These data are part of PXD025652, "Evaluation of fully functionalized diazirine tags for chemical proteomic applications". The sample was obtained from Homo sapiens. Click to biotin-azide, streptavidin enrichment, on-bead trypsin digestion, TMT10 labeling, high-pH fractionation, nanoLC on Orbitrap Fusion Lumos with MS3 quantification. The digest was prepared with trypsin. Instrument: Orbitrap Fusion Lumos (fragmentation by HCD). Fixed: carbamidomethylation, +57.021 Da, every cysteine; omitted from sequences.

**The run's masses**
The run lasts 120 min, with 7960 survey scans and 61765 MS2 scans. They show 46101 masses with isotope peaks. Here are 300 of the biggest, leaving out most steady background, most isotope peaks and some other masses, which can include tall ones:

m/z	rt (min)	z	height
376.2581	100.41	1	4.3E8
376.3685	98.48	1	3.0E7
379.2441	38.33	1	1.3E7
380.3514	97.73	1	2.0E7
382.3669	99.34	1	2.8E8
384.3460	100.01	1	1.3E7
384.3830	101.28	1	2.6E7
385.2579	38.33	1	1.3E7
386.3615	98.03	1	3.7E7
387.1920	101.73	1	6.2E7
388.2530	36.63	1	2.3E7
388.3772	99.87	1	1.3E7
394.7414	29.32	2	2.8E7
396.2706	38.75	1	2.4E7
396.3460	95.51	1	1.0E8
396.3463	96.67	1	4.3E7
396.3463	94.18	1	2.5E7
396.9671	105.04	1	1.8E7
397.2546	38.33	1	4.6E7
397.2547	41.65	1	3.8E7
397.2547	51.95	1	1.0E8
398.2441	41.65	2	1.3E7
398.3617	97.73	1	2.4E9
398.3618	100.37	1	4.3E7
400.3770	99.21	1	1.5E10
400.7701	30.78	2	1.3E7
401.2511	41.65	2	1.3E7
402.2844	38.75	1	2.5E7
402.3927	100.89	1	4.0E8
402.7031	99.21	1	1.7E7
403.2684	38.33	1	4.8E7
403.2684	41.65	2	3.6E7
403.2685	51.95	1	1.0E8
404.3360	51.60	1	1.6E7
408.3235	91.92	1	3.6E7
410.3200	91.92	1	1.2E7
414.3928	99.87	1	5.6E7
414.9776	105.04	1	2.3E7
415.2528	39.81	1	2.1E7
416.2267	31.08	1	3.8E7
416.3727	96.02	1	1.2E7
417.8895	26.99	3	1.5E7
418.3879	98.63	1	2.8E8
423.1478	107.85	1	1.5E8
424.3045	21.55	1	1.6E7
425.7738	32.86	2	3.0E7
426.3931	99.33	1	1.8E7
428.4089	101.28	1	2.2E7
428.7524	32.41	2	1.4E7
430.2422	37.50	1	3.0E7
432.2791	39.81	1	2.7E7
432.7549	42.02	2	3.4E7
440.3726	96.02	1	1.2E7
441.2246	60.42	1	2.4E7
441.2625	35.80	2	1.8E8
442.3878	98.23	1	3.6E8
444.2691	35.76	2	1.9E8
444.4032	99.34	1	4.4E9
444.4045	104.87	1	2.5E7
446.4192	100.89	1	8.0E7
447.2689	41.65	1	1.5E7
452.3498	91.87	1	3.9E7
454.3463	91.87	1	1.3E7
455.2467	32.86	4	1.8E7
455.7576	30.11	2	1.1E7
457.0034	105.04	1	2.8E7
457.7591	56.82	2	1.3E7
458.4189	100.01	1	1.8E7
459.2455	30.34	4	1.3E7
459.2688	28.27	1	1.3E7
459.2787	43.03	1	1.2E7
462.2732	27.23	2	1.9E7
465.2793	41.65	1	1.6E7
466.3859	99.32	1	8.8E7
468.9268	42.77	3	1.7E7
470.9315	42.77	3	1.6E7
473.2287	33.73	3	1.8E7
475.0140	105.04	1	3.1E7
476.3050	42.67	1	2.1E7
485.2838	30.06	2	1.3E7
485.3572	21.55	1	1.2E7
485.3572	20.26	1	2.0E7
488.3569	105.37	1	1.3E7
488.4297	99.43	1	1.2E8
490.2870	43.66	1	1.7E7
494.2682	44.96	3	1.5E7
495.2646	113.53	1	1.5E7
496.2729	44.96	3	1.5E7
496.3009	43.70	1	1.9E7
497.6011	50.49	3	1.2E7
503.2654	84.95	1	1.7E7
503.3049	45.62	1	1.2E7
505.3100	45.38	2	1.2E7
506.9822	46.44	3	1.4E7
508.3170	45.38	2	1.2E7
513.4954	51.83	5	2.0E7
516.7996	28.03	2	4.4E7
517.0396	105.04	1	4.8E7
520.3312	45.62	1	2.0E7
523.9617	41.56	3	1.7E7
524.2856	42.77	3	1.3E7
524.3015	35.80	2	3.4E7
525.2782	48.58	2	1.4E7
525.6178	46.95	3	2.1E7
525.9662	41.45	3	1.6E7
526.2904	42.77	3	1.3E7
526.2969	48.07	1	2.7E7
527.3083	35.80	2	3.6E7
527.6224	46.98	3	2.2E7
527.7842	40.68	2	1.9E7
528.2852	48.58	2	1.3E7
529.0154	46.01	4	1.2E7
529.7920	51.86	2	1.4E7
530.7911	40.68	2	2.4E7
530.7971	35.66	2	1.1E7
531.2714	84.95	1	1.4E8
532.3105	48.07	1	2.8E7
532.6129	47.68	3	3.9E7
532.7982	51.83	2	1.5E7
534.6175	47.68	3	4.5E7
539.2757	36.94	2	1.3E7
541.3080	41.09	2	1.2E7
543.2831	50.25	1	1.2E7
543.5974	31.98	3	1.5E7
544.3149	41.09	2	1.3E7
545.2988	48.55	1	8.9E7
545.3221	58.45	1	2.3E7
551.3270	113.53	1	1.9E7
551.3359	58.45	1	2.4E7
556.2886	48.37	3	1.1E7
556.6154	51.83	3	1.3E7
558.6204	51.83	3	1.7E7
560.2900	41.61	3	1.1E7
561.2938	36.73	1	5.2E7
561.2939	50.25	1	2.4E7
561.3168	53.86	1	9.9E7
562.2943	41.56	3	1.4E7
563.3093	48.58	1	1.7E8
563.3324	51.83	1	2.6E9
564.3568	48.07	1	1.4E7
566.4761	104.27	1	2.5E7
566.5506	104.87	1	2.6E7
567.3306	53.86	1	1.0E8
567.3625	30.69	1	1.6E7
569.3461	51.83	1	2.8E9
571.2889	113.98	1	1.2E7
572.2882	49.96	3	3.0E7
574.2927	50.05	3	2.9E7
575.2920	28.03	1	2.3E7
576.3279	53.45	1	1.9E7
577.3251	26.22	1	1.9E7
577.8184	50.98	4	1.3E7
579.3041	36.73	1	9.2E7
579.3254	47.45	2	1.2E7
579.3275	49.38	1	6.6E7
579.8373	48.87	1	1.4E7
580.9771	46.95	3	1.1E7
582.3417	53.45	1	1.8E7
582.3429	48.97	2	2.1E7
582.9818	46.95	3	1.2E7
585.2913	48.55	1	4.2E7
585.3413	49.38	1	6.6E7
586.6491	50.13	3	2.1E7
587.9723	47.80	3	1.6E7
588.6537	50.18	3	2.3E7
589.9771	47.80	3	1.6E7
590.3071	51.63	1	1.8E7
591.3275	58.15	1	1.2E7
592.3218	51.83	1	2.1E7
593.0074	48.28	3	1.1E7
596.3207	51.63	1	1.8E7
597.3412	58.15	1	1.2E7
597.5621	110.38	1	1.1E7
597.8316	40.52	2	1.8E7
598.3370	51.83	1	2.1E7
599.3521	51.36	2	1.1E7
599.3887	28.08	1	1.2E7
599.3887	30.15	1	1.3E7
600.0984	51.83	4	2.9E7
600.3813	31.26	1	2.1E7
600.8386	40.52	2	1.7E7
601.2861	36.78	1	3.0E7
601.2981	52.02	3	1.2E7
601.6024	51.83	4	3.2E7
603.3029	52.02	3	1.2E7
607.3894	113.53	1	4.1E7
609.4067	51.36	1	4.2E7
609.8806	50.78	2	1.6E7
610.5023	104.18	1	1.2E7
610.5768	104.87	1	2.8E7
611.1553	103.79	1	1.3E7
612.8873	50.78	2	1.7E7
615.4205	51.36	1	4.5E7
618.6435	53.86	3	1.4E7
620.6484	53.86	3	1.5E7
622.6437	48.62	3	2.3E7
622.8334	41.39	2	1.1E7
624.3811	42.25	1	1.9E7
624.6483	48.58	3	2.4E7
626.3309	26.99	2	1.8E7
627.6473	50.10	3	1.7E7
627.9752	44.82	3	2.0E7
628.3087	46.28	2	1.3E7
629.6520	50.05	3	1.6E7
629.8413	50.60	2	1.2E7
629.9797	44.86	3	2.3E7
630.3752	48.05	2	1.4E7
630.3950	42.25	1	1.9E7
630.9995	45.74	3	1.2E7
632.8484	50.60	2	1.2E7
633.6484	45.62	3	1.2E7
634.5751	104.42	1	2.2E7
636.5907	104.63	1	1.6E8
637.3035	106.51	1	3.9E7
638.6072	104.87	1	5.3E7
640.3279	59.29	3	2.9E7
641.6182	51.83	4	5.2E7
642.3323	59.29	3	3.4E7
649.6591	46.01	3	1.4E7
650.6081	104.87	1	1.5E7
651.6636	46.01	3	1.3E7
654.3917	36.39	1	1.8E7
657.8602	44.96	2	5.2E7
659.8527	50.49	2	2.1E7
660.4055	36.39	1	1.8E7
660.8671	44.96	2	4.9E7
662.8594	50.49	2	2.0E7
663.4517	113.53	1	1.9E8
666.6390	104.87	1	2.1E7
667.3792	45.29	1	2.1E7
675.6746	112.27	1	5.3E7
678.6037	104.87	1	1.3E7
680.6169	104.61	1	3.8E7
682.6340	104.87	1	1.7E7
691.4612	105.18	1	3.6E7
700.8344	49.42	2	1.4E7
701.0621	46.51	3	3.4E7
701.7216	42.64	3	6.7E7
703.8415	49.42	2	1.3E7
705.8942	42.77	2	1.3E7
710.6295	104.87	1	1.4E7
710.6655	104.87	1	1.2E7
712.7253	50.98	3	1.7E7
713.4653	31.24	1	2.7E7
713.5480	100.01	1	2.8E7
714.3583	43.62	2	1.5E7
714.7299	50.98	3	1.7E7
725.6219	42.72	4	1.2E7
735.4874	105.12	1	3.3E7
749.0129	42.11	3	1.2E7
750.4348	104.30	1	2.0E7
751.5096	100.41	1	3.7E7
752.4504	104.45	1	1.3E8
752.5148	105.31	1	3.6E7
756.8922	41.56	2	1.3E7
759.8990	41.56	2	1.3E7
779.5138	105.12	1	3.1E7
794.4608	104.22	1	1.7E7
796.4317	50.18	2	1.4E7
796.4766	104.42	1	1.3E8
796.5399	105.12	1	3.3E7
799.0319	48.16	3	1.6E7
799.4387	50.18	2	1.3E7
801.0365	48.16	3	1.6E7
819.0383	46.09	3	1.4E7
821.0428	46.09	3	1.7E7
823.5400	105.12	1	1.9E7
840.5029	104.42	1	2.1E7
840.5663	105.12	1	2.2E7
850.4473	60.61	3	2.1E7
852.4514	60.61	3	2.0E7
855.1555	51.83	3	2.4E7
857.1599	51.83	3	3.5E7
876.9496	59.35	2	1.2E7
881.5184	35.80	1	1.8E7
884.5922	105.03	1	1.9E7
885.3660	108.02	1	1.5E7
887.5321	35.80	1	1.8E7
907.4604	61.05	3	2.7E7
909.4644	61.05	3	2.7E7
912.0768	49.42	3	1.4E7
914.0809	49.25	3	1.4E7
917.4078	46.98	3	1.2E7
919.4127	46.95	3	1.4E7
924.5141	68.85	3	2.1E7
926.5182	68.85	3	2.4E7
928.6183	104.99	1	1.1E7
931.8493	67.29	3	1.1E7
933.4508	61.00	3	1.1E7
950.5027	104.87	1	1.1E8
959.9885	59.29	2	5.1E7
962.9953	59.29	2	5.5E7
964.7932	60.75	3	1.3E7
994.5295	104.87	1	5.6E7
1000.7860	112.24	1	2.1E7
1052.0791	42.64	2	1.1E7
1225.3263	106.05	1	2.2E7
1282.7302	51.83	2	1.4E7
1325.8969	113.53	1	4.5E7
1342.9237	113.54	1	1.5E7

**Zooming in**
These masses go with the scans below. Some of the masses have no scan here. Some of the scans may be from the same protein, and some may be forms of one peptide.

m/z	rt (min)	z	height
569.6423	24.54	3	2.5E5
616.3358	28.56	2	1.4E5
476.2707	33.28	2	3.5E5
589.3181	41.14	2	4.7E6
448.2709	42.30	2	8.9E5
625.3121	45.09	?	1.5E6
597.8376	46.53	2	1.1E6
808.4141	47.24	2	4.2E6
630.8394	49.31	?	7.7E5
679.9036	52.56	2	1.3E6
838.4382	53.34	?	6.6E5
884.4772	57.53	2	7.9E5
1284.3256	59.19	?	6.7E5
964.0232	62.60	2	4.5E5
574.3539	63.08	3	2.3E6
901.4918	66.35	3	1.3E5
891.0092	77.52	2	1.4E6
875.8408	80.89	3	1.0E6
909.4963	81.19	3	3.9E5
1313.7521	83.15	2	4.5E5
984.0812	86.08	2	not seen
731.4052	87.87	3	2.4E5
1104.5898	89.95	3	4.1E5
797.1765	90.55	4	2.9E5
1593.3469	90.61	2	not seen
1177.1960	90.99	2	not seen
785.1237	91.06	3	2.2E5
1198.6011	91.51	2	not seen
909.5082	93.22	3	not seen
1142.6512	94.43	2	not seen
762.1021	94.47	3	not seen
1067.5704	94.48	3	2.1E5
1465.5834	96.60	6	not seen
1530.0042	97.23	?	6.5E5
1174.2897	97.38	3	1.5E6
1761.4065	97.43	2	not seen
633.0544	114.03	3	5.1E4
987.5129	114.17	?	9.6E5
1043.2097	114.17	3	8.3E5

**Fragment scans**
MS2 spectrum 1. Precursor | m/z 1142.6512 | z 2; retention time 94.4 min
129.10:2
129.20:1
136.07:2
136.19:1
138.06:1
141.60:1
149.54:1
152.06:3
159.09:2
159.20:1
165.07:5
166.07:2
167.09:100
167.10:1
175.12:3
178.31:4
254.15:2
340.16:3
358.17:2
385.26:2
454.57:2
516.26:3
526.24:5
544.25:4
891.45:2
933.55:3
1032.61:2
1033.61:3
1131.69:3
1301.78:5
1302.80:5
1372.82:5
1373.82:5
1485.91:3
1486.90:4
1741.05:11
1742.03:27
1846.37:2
What each peak is:
1741.05	y17
526.24	b6-H2O
1373.82	y13 M+1
1301.78	y12
1372.82	y13
544.25	b6
340.16	b5-H2O
175.12	y1
933.55	y8
1131.69	y10
1485.91	y14
516.26	a6
358.17	b5
1032.61	y9
159.09	W immonium
Candidate peptides:
1. GAGTAWPSAIAGLVVFLTANVLR: good, 90%

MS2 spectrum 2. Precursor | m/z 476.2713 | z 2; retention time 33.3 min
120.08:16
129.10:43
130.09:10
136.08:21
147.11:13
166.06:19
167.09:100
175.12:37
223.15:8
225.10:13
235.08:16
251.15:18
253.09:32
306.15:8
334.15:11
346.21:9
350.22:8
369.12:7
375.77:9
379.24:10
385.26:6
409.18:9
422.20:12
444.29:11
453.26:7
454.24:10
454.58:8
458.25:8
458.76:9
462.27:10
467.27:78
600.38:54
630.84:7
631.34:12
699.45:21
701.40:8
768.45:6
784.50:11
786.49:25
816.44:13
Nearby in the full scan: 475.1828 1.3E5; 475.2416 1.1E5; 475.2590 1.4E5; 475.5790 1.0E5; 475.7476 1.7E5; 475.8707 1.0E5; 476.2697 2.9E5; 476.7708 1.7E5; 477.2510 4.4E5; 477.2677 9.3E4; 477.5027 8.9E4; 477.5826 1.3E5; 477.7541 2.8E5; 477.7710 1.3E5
What each peak is:
467.27	prec-H2O++
600.38	y6
175.12	y1
253.09	b2
786.49	y8
699.45	y7
166.06	b1
235.08	b2-H2O
225.10	a2
334.15	b3-H2O
444.29	y4
409.18	b4
Candidate peptides:
1. (fo)-HSVGVVIGR: good, 90%

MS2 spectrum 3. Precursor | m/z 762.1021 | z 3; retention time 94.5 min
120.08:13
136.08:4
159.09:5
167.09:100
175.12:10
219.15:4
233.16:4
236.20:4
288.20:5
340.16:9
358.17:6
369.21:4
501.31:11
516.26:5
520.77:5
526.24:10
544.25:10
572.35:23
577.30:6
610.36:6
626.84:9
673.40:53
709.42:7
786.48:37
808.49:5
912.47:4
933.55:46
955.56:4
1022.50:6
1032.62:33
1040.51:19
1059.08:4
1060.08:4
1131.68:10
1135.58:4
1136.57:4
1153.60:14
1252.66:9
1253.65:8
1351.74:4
The same neutral mass as scan 1, at another charge and at about the same time. Recurring here: scan 1's b5, b6, y1, y8, y9 and y10.
What each peak is:
673.40	y6
933.55	y8
786.48	y7
1032.62	y9
572.35	y5
1040.51	b12
1153.60	b13
120.08	F immonium
501.31	y4
526.24	b6-H2O
1131.68	y10
175.12	y1
544.25	b6
340.16	b5-H2O
1252.66	b14
358.17	b5
1022.50	b12-H2O
288.20	y2
516.26	a6
159.09	W immonium
1351.74	b15
1135.58	b13-H2O
369.21	internal-PSAI
955.56	y18-NH3++
Candidate peptides:
1. GAGTAWPSAIAGLVVFLTANVLR: good, 90%

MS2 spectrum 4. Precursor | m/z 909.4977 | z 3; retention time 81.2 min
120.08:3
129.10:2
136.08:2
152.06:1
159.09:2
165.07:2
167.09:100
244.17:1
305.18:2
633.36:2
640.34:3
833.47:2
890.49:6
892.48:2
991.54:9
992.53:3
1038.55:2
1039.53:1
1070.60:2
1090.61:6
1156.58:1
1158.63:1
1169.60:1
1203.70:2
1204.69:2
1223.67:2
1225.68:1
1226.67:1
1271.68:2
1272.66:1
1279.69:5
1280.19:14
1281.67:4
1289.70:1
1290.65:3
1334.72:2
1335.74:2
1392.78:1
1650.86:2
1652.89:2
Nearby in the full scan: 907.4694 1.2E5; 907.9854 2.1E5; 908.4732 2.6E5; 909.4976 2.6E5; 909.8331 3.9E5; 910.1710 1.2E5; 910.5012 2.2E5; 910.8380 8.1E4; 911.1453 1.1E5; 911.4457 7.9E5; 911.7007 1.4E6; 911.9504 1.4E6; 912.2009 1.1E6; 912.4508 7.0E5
What each peak is:
991.54	y10
890.49	y9
1090.61	y11
1279.69	b11
640.34	b11++
120.08	F immonium
129.10	y1-H2O
833.47	y8
159.09	W immonium
136.08	Y immonium
1203.70	y12
633.36	y6
305.18	y3
1334.72	y13
1038.55	b8
1392.78	b12
1226.67	y23-NH3++
Candidate peptides:
1. AWTKYQLFLAGLMLVTGSINTLSAK: good, 90%

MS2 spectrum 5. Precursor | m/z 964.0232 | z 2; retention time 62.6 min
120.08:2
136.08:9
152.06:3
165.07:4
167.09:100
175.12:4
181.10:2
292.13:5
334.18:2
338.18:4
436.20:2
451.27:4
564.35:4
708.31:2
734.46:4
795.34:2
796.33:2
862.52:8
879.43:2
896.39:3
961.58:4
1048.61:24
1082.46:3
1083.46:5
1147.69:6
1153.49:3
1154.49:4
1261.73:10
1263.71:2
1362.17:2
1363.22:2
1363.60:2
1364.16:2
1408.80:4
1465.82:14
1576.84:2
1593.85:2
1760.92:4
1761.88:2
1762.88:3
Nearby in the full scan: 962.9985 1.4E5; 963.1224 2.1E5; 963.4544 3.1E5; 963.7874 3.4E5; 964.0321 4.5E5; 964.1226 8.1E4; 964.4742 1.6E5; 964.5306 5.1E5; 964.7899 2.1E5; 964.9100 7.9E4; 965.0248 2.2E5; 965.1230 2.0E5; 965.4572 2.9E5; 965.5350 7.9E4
What each peak is:
1048.61	y9
1465.82	y13
1261.73	y11
136.08	Y immonium
862.52	y7
1147.69	y10
292.13	internal-YQ
734.46	y6
338.18	y2
451.27	y3
1408.80	y12
175.12	y1
961.58	y8
564.35	y4
334.18	b3
1593.85	y14
1576.84	y14-NH3
879.43	b8
120.08	F immonium
Candidate peptides:
1. GLYQGFNVSVQGIIIYR: firm, 99%

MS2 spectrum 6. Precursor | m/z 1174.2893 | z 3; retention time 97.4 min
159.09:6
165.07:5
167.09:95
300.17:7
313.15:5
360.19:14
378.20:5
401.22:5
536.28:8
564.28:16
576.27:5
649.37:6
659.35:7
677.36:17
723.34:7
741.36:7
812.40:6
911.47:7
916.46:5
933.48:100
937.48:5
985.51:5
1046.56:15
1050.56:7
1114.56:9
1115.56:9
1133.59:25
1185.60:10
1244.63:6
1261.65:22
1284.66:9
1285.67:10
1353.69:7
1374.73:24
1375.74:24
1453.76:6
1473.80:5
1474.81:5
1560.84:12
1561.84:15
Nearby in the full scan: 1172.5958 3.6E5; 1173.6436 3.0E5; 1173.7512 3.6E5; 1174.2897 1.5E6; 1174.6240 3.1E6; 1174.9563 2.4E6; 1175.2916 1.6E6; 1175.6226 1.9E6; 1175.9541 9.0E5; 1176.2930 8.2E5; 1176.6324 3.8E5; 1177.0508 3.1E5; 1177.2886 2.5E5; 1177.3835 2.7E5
What each peak is:
933.48	y8
1133.59	y10
1375.74	y12 M+1
1374.73	y12
1261.65	y11
677.36	b5
564.28	b4
1046.56	y9
1561.84	y14 M+1
360.19	b3-H2O
1560.84	y14
536.28	a4
300.17	internal-LW
723.34	y6
659.35	b5-H2O
1050.56	b8
649.37	a5
1244.63	y11-NH3
159.09	W immonium
378.20	b3
1474.81	y13 M+1
401.22	internal-TLW
576.27	y5
1473.80	y13
Candidate peptides:
1. YTLWIPLYPLGCLAEAVSVIQSIPIFNETGR: good, 90%

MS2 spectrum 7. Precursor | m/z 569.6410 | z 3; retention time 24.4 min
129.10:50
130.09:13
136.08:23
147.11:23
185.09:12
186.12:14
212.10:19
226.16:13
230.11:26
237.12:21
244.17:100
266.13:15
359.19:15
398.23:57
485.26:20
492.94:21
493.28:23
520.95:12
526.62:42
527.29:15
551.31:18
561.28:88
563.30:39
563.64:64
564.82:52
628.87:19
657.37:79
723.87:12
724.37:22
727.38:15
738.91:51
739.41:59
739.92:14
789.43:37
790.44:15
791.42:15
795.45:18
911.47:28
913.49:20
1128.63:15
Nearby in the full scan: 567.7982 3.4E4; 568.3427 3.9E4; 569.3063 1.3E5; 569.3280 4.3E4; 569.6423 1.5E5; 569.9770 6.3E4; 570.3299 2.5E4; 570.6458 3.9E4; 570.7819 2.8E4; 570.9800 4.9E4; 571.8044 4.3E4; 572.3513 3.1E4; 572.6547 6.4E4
What each peak is: none
Candidate peptides: no reliable match

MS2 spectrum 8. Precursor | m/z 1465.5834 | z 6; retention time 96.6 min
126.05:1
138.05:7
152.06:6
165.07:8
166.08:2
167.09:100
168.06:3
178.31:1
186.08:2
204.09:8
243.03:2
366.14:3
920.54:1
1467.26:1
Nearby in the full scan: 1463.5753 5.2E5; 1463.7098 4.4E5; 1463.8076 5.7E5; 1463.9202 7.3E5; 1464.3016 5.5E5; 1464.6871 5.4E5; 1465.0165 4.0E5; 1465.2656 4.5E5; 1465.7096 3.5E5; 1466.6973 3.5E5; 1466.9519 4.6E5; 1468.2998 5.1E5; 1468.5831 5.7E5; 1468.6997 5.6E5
What each peak is: none
Candidate peptides: no reliable match

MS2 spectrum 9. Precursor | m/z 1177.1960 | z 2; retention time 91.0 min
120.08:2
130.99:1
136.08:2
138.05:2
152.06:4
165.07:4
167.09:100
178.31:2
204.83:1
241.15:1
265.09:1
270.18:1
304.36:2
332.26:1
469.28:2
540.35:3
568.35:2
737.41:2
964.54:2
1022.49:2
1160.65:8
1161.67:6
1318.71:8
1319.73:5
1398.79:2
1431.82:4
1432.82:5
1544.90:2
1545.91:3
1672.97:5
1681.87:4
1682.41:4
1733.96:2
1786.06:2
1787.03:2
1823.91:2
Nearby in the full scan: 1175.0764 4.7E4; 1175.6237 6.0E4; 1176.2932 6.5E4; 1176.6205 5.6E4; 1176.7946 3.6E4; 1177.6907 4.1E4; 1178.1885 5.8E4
What each peak is:
1672.97	y17
1432.82	y14 M+1
1431.82	y14
540.35	a7
1545.91	y15 M+1
964.54	y9
568.35	b7
1786.06	y18
737.41	y6
120.08	F immonium
1544.90	y15
270.18	b3
Candidate peptides:
1. GLVAGGIIGALLGTPVGGLLMAFQK: good, 90%

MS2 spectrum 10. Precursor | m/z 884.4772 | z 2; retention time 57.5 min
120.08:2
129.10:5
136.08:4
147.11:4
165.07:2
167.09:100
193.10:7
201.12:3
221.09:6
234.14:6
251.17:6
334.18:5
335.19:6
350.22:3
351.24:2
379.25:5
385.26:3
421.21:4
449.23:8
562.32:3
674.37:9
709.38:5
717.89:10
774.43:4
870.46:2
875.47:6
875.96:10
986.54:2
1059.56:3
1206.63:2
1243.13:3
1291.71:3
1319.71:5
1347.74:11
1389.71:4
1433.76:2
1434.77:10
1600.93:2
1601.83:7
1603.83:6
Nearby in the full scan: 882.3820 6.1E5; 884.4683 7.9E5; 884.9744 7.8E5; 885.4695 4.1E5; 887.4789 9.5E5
What each peak is:
875.96	prec-NH3++
674.37	y6-H2O
875.47	prec-H2O++
335.19	y3
1603.83	b15-H2O
234.14	y2
129.10	y1-H2O
147.11	y1
1059.56	b10-NH3
1433.76	b13
120.08	F immonium
Candidate peptides:
1. KISSSSFIEPIFPTSK: speculative, 25%

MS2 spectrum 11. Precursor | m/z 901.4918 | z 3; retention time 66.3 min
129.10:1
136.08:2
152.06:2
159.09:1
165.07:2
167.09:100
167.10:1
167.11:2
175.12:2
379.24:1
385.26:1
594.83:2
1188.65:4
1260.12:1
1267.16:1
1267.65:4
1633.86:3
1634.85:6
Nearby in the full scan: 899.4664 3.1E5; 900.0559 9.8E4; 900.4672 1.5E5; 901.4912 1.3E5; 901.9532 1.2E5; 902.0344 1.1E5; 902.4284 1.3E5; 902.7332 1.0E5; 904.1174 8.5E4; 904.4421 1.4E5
What each peak is:
1188.65	y10
594.83	y10++
136.08	Y immonium
129.10	y1-H2O
Candidate peptides:
1. KDQVAYLIQQNVIPPFCNLLTVK with an M+1 precursor: speculative, 35%
2. KDQVAYLIQQN(deam)VIPPFCNLLTVK: speculative, 5%

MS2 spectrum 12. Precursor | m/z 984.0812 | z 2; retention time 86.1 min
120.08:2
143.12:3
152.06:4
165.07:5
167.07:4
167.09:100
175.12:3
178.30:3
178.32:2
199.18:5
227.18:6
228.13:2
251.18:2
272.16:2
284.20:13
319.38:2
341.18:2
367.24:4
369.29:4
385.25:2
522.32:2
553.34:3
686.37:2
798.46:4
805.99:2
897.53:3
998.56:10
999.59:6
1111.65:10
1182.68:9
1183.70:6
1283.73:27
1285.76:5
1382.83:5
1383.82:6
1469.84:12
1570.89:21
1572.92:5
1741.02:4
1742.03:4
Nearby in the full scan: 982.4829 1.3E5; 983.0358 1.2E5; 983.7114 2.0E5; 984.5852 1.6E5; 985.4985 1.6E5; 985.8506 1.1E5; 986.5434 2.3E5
What each peak is:
1283.73	y11
1570.89	y14
284.20	b3
1469.84	y13
998.56	y8
1111.65	y9
1182.68	y10
227.18	b2
1383.82	y12 M+1
1382.83	y12
199.18	a2
1742.03	y16 M+1
798.46	y6
1741.02	y16
897.53	y7
175.12	y1
272.16	internal-GIT
120.08	F immonium
Candidate peptides:
1. ILGITSVTAITVLYFLSR: firm, 99%

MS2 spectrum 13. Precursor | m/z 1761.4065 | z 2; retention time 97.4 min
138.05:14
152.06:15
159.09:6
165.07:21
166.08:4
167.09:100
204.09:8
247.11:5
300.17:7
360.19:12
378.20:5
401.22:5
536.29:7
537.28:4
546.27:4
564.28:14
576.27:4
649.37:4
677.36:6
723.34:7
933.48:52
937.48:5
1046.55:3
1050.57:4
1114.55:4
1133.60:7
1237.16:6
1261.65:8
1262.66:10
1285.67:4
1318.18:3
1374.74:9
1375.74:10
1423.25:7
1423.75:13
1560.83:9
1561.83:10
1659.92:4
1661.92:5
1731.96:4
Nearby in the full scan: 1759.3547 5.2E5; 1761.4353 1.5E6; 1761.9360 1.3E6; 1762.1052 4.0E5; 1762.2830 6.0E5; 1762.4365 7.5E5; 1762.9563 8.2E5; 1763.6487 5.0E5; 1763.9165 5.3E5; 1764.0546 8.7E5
What each peak is:
933.48	y8
564.28	b4
1423.75	y26++ M+1
360.19	b3-H2O
1375.74	y12
1561.83	y14
1262.66	y11
1374.74	y25++
1133.60	y10
723.34	y6
536.29	a4
300.17	internal-LW
1423.25	y26++
677.36	b5
159.09	W immonium
378.20	b3
247.11	b2-H2O
1050.57	b8
546.27	b4-H2O
576.27	y5
1731.96	y16
1318.18	y24++
1046.55	y9
Candidate peptides:
1. YTLWIPLYPLGCLAEAVSVIQ(deam)SIPIFNETGR: speculative, 25%

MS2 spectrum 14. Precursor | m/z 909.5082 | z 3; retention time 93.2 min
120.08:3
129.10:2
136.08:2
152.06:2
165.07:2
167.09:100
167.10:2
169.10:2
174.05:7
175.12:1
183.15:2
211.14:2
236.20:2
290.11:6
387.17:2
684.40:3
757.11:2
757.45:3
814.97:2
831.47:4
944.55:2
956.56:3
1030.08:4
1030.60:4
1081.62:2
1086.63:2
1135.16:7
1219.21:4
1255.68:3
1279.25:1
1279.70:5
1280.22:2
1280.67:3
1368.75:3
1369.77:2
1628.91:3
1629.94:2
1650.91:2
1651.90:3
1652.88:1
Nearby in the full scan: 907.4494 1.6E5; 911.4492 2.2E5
What each peak is:
1135.16	y20++
290.11	b2
1030.08	y18++
1219.21	y22++
831.47	y7
684.40	y6
1368.75	y12
1255.68	y11
1628.91	y14
120.08	F immonium
956.56	y17++
387.17	b3
944.55	y8
1086.63	y19++
814.97	y14++
1081.62	y9
175.12	y1
Candidate peptides:
1. AW(diox)PAPLFGLLFLLSSHLFPLEAVR: good, 90%

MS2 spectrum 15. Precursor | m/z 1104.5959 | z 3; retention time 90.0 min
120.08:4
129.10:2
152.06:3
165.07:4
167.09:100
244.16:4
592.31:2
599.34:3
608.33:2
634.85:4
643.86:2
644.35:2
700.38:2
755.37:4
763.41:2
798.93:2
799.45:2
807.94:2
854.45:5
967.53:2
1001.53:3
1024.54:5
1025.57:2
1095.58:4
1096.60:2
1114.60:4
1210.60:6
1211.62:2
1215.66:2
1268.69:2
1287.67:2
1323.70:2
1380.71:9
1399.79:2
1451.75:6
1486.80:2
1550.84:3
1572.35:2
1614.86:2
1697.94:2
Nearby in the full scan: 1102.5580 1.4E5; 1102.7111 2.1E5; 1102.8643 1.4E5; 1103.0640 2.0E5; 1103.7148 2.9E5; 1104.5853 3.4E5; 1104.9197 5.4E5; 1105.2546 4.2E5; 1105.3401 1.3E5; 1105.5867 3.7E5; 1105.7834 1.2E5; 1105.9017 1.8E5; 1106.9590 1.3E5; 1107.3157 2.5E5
What each peak is:
1380.71	y13
1451.75	y14
1210.60	y11
854.45	b9
1024.54	y9
755.37	b8
634.85	b13-H2O++
1095.58	y10
244.16	y2
120.08	F immonium
1114.60	b11
1001.53	b10
1550.84	y15
599.34	b12-H2O++
1096.60	b11-H2O
967.53	y8
763.41	b16-H2O++
1399.79	b14
1323.70	y12
1268.69	b13-H2O
807.94	b17++
592.31	y5
608.33	b12++
129.10	y1-H2O
643.86	b13++
1215.66	b12
798.93	b17-H2O++
1486.80	b15
1614.86	b17
700.38	b14++
Candidate peptides:
1. FAHGTAGLVFLTALSGAFVAGLDAGLVYNSFPK: good, 90%

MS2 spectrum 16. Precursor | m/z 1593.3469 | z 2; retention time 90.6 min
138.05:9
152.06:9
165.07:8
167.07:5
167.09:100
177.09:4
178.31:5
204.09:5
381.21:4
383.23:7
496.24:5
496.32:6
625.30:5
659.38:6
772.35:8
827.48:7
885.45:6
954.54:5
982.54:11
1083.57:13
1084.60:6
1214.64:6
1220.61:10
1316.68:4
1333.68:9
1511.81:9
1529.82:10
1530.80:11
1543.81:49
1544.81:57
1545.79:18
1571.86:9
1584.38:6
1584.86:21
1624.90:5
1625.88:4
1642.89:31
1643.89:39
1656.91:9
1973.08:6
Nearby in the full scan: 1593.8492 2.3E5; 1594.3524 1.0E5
What each peak is:
1544.81	y13 M+1
1543.81	y13
1643.89	b15 M+1
1642.89	b15
1584.86	prec-NH3++
1083.57	b10
982.54	b9
1529.82	b14
1656.91	y14
1511.81	b14-H2O
1333.68	y11
772.35	y6
827.48	b8-H2O
383.23	b4
496.32	b5
1214.64	b11
885.45	y7
659.38	b6
496.24	y4
1624.90	b15-H2O
954.54	a9
381.21	y3
Candidate peptides:
1. TPAIIYSVHTMTTLIPILSTFLFEDFSK: good, 90%

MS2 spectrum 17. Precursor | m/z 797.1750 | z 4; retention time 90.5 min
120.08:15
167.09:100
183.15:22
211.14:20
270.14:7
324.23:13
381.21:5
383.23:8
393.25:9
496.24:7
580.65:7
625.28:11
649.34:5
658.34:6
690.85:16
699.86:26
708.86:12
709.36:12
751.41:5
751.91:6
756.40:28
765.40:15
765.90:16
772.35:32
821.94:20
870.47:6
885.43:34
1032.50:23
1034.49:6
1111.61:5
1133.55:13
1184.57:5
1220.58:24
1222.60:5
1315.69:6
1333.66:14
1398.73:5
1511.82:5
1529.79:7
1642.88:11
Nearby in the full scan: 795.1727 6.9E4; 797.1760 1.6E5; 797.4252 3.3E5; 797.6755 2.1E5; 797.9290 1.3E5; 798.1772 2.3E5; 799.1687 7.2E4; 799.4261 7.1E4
Same neutral mass as scan 16, in a different charge state and at about the same time. Recurring here: that scan's b4, b14, b15, y3, y4, y6, y7 and y11.
What each peak is:
885.43	y7
772.35	y6
756.40	b14-H2O++
699.86	b13-H2O++
1220.58	y10
1032.50	y8
183.15	internal-IP-CO
821.94	b15++
211.14	internal-IP
765.90	b14++ M+1
120.08	F immonium
765.40	b14++
1333.66	y11
1133.55	y9
324.23	internal-LIP
709.36	b13++ M+1
708.86	b13++
1642.88	b15
625.28	y5
383.23	b4
270.14	b3
1529.79	b14
496.24	y4
870.47	b16++
658.34	b12++
649.34	b12-H2O++
381.21	y3
Candidate peptides:
1. TPAIIYSVHTMTTLIPILSTFLFEDFSK: firm, 99%

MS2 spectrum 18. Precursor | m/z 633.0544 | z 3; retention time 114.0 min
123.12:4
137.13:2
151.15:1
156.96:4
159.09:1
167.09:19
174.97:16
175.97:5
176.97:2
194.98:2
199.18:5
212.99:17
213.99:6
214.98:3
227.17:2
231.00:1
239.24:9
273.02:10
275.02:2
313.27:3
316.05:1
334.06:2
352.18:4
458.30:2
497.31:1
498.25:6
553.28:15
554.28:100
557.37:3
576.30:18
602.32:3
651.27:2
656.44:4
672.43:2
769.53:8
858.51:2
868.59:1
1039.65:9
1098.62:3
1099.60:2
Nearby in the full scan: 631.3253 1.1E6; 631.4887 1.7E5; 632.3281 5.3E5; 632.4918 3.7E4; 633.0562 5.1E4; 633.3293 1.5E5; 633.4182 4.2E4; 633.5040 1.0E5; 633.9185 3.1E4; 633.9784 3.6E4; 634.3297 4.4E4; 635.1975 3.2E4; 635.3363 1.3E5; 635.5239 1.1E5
What each peak is:
1039.65	b10
858.51	y7
458.30	y4
672.43	y6
159.09	W immonium
Candidate peptides:
1. TAAFLIPLLVWITTLPK: tentative, 60%

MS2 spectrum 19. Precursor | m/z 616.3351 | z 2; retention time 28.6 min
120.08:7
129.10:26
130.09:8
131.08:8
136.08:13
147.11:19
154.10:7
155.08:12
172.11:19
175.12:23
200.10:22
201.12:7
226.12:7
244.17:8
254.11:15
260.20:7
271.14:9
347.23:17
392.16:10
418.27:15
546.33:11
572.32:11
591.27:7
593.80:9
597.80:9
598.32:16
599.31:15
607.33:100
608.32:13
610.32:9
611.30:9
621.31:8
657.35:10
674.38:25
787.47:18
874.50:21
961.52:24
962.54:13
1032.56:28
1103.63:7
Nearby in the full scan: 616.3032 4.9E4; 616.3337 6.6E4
What each peak is:
607.33	prec-H2O++
1032.56	y10
129.10	y1-H2O
674.38	y6
961.52	y9
200.10	b2
874.50	y8
147.11	y1
172.11	a2
787.47	y7
347.23	y3
418.27	y4
254.11	b3-NH3
546.33	y5
657.35	y6-NH3
271.14	b3
130.09	y1-NH3
260.20	y2
1103.63	y11
201.12	internal-SL
Candidate peptides:
1. QAASSLQQASLK: firm, 99%

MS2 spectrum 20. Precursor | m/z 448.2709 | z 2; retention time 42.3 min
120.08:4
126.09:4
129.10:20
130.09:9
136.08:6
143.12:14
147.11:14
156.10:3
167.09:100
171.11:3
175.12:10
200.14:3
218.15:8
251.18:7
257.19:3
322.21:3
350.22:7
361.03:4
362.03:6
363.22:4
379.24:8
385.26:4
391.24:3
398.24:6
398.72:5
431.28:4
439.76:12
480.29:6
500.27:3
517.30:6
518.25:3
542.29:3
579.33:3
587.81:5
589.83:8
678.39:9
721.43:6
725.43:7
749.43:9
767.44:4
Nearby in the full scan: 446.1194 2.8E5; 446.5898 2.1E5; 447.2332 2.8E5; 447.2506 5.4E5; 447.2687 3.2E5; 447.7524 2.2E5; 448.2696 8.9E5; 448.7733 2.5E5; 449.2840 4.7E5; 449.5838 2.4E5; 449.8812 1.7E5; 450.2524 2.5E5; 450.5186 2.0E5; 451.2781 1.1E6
What each peak is:
129.10	y1-H2O
147.11	y1
439.76	prec-NH3++
678.39	b6
130.09	y1-NH3
749.43	b7
379.24	b3
218.15	y2
517.30	y5
721.43	a7
767.44	y7
200.14	y2-H2O
500.27	y5-NH3
Candidate peptides:
1. KHLLEGAK: good, 95%

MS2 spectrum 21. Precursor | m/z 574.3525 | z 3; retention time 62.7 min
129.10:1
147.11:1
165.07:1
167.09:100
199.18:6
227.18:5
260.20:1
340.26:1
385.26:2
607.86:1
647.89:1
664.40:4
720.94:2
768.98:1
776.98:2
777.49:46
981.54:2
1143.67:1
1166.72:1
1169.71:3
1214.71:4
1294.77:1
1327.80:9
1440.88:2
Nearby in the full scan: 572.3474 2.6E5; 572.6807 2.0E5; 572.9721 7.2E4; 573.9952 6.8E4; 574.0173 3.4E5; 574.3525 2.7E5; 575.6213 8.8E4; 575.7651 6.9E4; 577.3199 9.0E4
What each peak is: none
Candidate peptides: unidentified

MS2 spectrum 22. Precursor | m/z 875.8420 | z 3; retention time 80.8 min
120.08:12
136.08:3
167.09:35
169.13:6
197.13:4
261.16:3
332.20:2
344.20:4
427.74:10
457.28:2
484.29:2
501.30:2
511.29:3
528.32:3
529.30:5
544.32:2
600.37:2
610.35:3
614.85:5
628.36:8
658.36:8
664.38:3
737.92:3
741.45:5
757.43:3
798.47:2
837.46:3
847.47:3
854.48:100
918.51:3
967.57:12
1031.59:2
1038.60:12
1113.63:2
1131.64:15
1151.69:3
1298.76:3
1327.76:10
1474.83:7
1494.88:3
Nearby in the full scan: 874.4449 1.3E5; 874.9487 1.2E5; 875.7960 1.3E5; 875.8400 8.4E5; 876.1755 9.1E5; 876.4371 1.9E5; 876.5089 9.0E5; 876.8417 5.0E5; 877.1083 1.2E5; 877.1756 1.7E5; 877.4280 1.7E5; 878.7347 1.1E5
What each peak is:
854.48	y9
1131.64	b12
967.57	y10
1038.60	y11
120.08	F immonium
427.74	y9++
1327.76	b14
628.36	b7
658.36	y7
1474.83	b15
169.13	internal-PV-CO
741.45	b8
529.30	b6
344.20	internal-PVF
197.13	internal-PV
528.32	internal-PVFLA
837.46	y9-NH3
1151.69	y12
1298.76	y13
757.43	y8
610.35	b7-H2O
1494.88	y15
261.16	internal-FL
511.29	b6-H2O
136.08	Y immonium
544.32	y6
501.30	a6
332.20	internal-FLA
798.47	b9
1113.63	b12-H2O
484.29	y10++
457.28	internal-PVFL
600.37	a7
Candidate peptides:
1. SGLTGLVIGGLYPVFLAIPVNGGLAAR: firm, 99%

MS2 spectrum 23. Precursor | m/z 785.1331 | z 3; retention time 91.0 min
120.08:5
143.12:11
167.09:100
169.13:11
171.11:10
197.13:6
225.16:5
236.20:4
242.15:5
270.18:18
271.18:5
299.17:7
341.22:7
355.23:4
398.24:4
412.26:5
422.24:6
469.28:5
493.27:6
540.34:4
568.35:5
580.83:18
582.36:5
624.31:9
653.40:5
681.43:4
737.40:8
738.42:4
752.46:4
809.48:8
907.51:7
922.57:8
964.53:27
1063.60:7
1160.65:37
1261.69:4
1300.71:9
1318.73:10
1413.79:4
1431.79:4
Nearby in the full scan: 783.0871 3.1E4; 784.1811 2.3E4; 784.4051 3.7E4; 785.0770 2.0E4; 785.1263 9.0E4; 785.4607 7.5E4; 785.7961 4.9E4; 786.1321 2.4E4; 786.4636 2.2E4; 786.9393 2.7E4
Same neutral mass as scan 9, at another charge and at about the same time. Shared peaks include scan 9's b3, b7, y6, y9 and y14.
What each peak is:
1160.65	y11
964.53	y9
270.18	b3
580.83	y11++
169.13	internal-PV-CO
143.12	a2
171.11	b2
1318.73	y13
624.31	y5
1300.71	y13-H2O
737.40	y6
922.57	b11
809.48	b10
341.22	b4
907.51	y8
1063.60	y10
299.17	internal-AGGI
493.27	y4
422.24	y3
197.13	internal-PV
568.35	b7
120.08	F immonium
242.15	internal-IGA
681.43	b8
398.24	b5
355.23	internal-IIGA
1413.79	y14-H2O
1261.69	y12
1431.79	y14
Candidate peptides:
1. GLVAGGIIGALLGTPVGGLLMAFQK: good, 90%

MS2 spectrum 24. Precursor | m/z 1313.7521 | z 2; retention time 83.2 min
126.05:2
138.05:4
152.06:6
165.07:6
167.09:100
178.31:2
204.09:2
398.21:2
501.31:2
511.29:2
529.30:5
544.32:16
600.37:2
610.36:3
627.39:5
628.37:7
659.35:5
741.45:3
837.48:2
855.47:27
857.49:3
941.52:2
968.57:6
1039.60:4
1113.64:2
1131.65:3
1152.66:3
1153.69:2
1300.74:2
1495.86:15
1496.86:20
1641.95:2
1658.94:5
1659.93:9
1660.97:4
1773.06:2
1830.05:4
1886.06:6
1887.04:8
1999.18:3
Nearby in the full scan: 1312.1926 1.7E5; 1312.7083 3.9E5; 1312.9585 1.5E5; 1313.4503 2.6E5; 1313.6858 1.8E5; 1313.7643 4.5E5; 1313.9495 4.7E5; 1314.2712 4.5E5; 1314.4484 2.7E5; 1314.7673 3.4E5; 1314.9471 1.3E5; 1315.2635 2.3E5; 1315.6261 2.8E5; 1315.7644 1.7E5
Against scan 22, the neutral mass is about 0.99 Da heavier. Shared peaks include scan 22's b6, b7, b8, b12 and y6. Moved by the same mass: scan 22's y7 to 659.35, y9 to 855.47, y11 to 1039.60, y12 to 1152.66, y15 to 1495.86.
What each peak is:
855.47	y9
1496.86	y15 M+1
544.32	y6
1495.86	y15
1659.93	b17 M+1
628.37	b7
968.57	b11
1886.06	y19
529.30	b6
1658.94	b17
659.35	y7
1039.60	y11
610.36	b7-H2O
741.45	b8
1131.65	b12
1152.66	y12
511.29	b6-H2O
501.31	a6
398.21	b5-H2O
837.48	b10-H2O
600.37	a7
1113.64	b12-H2O
Candidate peptides:
1. SGLTGLVIGGLYPVFLAIPVN(deam)GGLAAR: good, 90%

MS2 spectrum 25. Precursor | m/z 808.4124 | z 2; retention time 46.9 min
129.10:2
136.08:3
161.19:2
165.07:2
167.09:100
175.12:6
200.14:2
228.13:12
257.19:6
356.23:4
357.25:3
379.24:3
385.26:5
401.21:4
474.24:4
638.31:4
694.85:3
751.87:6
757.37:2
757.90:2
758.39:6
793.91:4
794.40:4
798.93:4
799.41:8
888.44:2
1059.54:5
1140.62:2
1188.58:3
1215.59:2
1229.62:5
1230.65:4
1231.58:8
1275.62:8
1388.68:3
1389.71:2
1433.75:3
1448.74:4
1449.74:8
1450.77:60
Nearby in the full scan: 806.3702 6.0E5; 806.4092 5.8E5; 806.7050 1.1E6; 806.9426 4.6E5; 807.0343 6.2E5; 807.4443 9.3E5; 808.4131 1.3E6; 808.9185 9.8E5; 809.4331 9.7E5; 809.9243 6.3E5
What each peak is:
228.13	b2
1275.62	y11
799.41	prec-H2O++
751.87	y13++
1059.54	y9
638.31	y11++
1188.58	y10
1388.68	y12
694.85	y12++
200.14	a2
888.44	y7
Candidate peptides:
1. INISEGNCPERIIT: fair, 70%

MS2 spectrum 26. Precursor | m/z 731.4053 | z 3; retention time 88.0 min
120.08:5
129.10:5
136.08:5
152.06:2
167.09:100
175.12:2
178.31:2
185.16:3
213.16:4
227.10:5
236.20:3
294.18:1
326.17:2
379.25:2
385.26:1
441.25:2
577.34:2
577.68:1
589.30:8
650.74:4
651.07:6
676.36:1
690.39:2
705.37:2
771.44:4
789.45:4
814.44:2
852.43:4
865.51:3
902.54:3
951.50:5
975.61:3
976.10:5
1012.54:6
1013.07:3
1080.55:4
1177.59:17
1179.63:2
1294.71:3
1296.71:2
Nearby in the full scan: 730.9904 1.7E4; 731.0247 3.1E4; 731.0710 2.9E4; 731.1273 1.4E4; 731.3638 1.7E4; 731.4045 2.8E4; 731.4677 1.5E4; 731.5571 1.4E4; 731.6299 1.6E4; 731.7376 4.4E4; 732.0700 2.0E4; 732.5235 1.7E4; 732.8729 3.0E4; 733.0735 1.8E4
What each peak is:
1177.59	y9
589.30	y9++
120.08	F immonium
951.50	y7
129.10	y1-H2O
136.08	Y immonium
789.45	b8
771.44	b8-H2O
213.16	b2
852.43	y6
1080.55	y8
902.54	b9
185.16	a2
705.37	y5
326.17	internal-PEV
441.25	y3
294.18	y2
Candidate peptides:
1. IVLFGTSALIPEVFTYFFK: firm, 99%

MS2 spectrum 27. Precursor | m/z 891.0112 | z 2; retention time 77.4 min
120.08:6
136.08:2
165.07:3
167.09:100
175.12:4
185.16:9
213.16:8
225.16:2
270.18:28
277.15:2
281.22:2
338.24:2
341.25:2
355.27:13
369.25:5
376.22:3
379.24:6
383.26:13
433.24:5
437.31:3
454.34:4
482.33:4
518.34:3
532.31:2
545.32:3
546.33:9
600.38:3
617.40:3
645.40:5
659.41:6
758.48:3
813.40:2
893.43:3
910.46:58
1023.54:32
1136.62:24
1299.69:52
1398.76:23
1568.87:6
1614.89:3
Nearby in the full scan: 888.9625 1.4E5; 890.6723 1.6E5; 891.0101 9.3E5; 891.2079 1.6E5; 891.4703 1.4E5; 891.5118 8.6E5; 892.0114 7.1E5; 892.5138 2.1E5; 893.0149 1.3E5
What each peak is:
910.46	y7
1299.69	y10
1023.54	y8
270.18	b3
1136.62	y9
1398.76	y11
383.26	b4
355.27	a4
185.16	a2
213.16	b2
1568.87	y13
120.08	F immonium
645.40	b6
369.25	internal-VGLV
433.24	internal-GLVY
482.33	b5
454.34	a5
175.12	y1
376.22	internal-LVY
758.48	b7
617.40	a6
893.43	y7-NH3
136.08	Y immonium
277.15	internal-YI
813.40	y6
Candidate peptides:
1. LVGLVYILPAAYFWR: firm, 99%

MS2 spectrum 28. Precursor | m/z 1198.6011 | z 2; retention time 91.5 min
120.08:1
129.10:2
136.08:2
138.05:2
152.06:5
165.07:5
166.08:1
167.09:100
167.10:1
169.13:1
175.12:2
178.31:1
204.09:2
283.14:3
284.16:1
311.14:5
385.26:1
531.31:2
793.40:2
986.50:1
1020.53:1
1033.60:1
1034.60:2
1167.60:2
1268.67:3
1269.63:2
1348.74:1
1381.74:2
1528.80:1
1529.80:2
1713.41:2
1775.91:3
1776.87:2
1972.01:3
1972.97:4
What each peak is:
311.14	b2
1268.67	y10
283.14	a2
1972.01	y16
1167.60	y9
136.08	Y immonium
531.31	y4
793.40	y6
175.12	y1
1381.74	y11
1529.80	y12 M+1
986.50	y16++
120.08	F immonium
1528.80	y12
1020.53	y8
Candidate peptides:
1. YFIPVSCFLTFNIFDWLGR with an M+1 precursor: firm, 99%

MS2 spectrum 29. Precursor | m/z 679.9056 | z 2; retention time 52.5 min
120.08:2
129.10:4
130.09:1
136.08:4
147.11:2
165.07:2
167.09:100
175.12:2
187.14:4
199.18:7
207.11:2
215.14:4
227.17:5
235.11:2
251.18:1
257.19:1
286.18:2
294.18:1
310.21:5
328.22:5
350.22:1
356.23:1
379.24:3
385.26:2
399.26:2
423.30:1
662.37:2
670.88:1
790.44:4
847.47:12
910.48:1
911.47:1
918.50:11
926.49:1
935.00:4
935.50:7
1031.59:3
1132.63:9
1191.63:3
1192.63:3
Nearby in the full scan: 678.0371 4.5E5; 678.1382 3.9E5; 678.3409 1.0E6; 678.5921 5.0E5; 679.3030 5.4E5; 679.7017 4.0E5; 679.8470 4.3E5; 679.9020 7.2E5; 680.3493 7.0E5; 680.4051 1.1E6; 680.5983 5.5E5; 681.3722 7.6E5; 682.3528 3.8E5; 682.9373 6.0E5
What each peak is:
847.47	y8
918.50	y9
1132.63	y11
199.18	a2
227.17	b2
328.22	b3
310.21	b3-H2O
129.10	y1-H2O
790.44	y7
1031.59	y10
147.11	y1
120.08	F immonium
399.26	internal-ITLA
286.18	internal-TLA
423.30	b4-H2O
294.18	y2
130.09	y1-NH3
Candidate peptides:
1. IITLAGPTNAIFK: firm, 99%

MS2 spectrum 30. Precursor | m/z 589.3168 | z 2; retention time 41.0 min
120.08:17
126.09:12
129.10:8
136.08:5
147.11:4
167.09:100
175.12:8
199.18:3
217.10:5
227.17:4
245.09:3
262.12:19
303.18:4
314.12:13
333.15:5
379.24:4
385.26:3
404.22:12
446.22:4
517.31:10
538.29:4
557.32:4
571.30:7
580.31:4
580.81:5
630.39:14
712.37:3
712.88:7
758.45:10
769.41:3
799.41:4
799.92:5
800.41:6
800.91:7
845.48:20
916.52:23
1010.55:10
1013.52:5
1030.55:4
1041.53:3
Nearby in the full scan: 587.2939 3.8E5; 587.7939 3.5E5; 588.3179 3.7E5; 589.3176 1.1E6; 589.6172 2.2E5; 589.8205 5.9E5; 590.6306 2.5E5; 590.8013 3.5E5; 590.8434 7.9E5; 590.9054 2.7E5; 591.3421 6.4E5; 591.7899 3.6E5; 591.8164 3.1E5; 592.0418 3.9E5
What each peak is:
916.52	y8
845.48	y7
262.12	b2
120.08	F immonium
630.39	y5
404.22	y3
758.45	y6
517.31	y4
175.12	y1
333.15	b3
580.81	prec-NH3++
580.31	prec-H2O++
227.17	internal-LI
1030.55	y9
303.18	y2
199.18	internal-LI-CO
245.09	b2-NH3
Candidate peptides:
1. FNASQLITQR: firm, 99%

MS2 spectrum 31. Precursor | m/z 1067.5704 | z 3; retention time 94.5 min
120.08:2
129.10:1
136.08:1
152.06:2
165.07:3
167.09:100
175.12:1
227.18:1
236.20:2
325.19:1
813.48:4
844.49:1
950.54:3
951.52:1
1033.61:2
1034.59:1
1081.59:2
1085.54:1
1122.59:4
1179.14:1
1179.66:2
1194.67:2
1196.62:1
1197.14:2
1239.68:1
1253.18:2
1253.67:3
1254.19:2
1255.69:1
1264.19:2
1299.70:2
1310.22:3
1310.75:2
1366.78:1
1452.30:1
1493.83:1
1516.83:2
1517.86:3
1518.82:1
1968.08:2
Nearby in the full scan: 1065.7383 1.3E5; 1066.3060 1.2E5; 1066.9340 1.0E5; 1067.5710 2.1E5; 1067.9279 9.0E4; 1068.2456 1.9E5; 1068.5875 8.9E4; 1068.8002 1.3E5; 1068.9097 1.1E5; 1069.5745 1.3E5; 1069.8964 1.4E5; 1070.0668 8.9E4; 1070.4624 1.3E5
What each peak is:
813.48	y7
1122.59	y20++
950.54	y8
120.08	F immonium
1264.19	y23++
1194.67	y10
1299.70	y24++
1081.59	y9
844.49	b9
1179.14	y21++
175.12	y1
1085.54	y19-NH3++
951.52	y16++
1255.69	y23-NH3++
1493.83	y13
Candidate peptides:
1. AFTLGLAGLLGEGVFNFGELLMHPVLESLR: good, 90%

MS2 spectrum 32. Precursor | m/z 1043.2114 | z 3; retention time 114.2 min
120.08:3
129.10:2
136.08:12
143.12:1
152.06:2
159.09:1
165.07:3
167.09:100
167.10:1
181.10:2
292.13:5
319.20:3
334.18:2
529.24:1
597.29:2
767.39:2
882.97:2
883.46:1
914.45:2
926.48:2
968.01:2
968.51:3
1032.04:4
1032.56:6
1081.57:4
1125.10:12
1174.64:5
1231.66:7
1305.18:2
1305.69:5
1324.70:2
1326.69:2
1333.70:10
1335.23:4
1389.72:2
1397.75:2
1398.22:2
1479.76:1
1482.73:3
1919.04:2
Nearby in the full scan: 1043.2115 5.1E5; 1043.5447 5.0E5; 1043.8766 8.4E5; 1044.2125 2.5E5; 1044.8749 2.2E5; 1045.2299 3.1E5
What each peak is:
1125.10	y20++
136.08	Y immonium
1333.70	y24++
1231.66	y22++
1174.64	y21++
1305.69	y23++ M+1
1032.04	y18++
1081.57	y19++
968.51	y17++ M+1
319.20	y3
120.08	F immonium
1482.73	b27-NH3++
1305.18	y23++
334.18	b3
597.29	y5
968.01	y17++
767.39	y7
1324.70	y24-H2O++
129.10	y1-H2O
914.45	y8
1397.75	y25++
882.97	y15++
143.12	a2
Candidate peptides:
1. GLYQGFNVSVQGIIIYRAAYFGIYDTAK: firm, 99%

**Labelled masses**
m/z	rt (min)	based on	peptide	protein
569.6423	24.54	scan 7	not assigned	-
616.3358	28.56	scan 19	QAASSLQQASLK	HSPA9
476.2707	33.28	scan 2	(fo)-HSVGVVIGR	KHSRP
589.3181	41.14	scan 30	FNASQLITQR	PHB2
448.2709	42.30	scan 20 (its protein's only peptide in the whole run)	KHLLEGAK	APOL2 (rests on one peptide)
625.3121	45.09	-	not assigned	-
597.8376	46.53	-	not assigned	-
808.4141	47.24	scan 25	INISEGNCPERIIT (uncertain)	PCBP2 (or a close relative), if the peptide is right
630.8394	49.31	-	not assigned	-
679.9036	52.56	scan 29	IITLAGPTNAIFK	PCBP2
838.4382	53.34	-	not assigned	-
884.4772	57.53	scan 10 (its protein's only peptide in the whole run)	KISSSSFIEPIFPTSK (only a guess)	TMTC3, if the peptide is right (rests on one peptide)
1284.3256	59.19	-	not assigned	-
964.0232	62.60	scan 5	GLYQGFNVSVQGIIIYR	SLC25A5 (or a close relative)
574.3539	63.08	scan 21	not assigned	-
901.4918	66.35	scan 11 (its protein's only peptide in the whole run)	KDQVAYLIQQNVIPPFCNLLTVK with an M+1 precursor (only a guess)	KPNA4, if the peptide is right (rests on one peptide)
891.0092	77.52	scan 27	LVGLVYILPAAYFWR	COX15
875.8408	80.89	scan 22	SGLTGLVIGGLYPVFLAIPVNGGLAAR	TMEM126A
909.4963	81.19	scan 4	AWTKYQLFLAGLMLVTGSINTLSAK	SLC35F6
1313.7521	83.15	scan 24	SGLTGLVIGGLYPVFLAIPVN(deam)GGLAAR	TMEM126A
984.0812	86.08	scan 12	ILGITSVTAITVLYFLSR	COX15
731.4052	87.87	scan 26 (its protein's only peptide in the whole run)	IVLFGTSALIPEVFTYFFK	SFXN4 (rests on one peptide)
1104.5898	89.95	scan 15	FAHGTAGLVFLTALSGAFVAGLDAGLVYNSFPK	COX15
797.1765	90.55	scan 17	TPAIIYSVHTMTTLIPILSTFLFEDFSK	TMEM97
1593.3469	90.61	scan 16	TPAIIYSVHTMTTLIPILSTFLFEDFSK	TMEM97
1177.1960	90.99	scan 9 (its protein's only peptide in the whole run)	GLVAGGIIGALLGTPVGGLLMAFQK	TIMMDC1 (rests on one peptide)
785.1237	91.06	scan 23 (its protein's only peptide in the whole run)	GLVAGGIIGALLGTPVGGLLMAFQK	TIMMDC1 (rests on one peptide)
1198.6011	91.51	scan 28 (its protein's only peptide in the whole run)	YFIPVSCFLTFNIFDWLGR with an M+1 precursor	SLC29A1 (rests on one peptide)
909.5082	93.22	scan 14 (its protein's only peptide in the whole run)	AW(diox)PAPLFGLLFLLSSHLFPLEAVR	MBOAT7 (rests on one peptide)
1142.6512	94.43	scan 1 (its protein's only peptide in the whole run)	GAGTAWPSAIAGLVVFLTANVLR	ABCD1 (rests on one peptide)
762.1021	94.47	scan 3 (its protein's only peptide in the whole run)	GAGTAWPSAIAGLVVFLTANVLR	ABCD1 (rests on one peptide)
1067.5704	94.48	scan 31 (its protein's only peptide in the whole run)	AFTLGLAGLLGEGVFNFGELLMHPVLESLR	PSMD13 (rests on one peptide)
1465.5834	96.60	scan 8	not assigned	-
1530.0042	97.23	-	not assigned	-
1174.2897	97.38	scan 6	YTLWIPLYPLGCLAEAVSVIQSIPIFNETGR	HACD3
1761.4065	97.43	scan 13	YTLWIPLYPLGCLAEAVSVIQ(deam)SIPIFNETGR (only a guess)	HACD3, if the peptide is right
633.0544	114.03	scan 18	TAAFLIPLLVWITTLPK (uncertain)	DDX23, if the peptide is right
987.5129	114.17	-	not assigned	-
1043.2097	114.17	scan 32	GLYQGFNVSVQGIIIYRAAYFGIYDTAK	SLC25A5

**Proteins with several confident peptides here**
- Scans 5 and 32: 2 peptides of ADP/ATP translocase 2 (SLC25A5, P05141). These scans cover residues 172-199 of its 298 residues. 1 of the peptides could also come from a close relative.
- Scans 12, 15 and 27: 3 peptides of Heme A synthase COX15 (COX15, Q7KZN9). These scans cover residues 158-172, 263-295 and 328-345 of its 410 residues.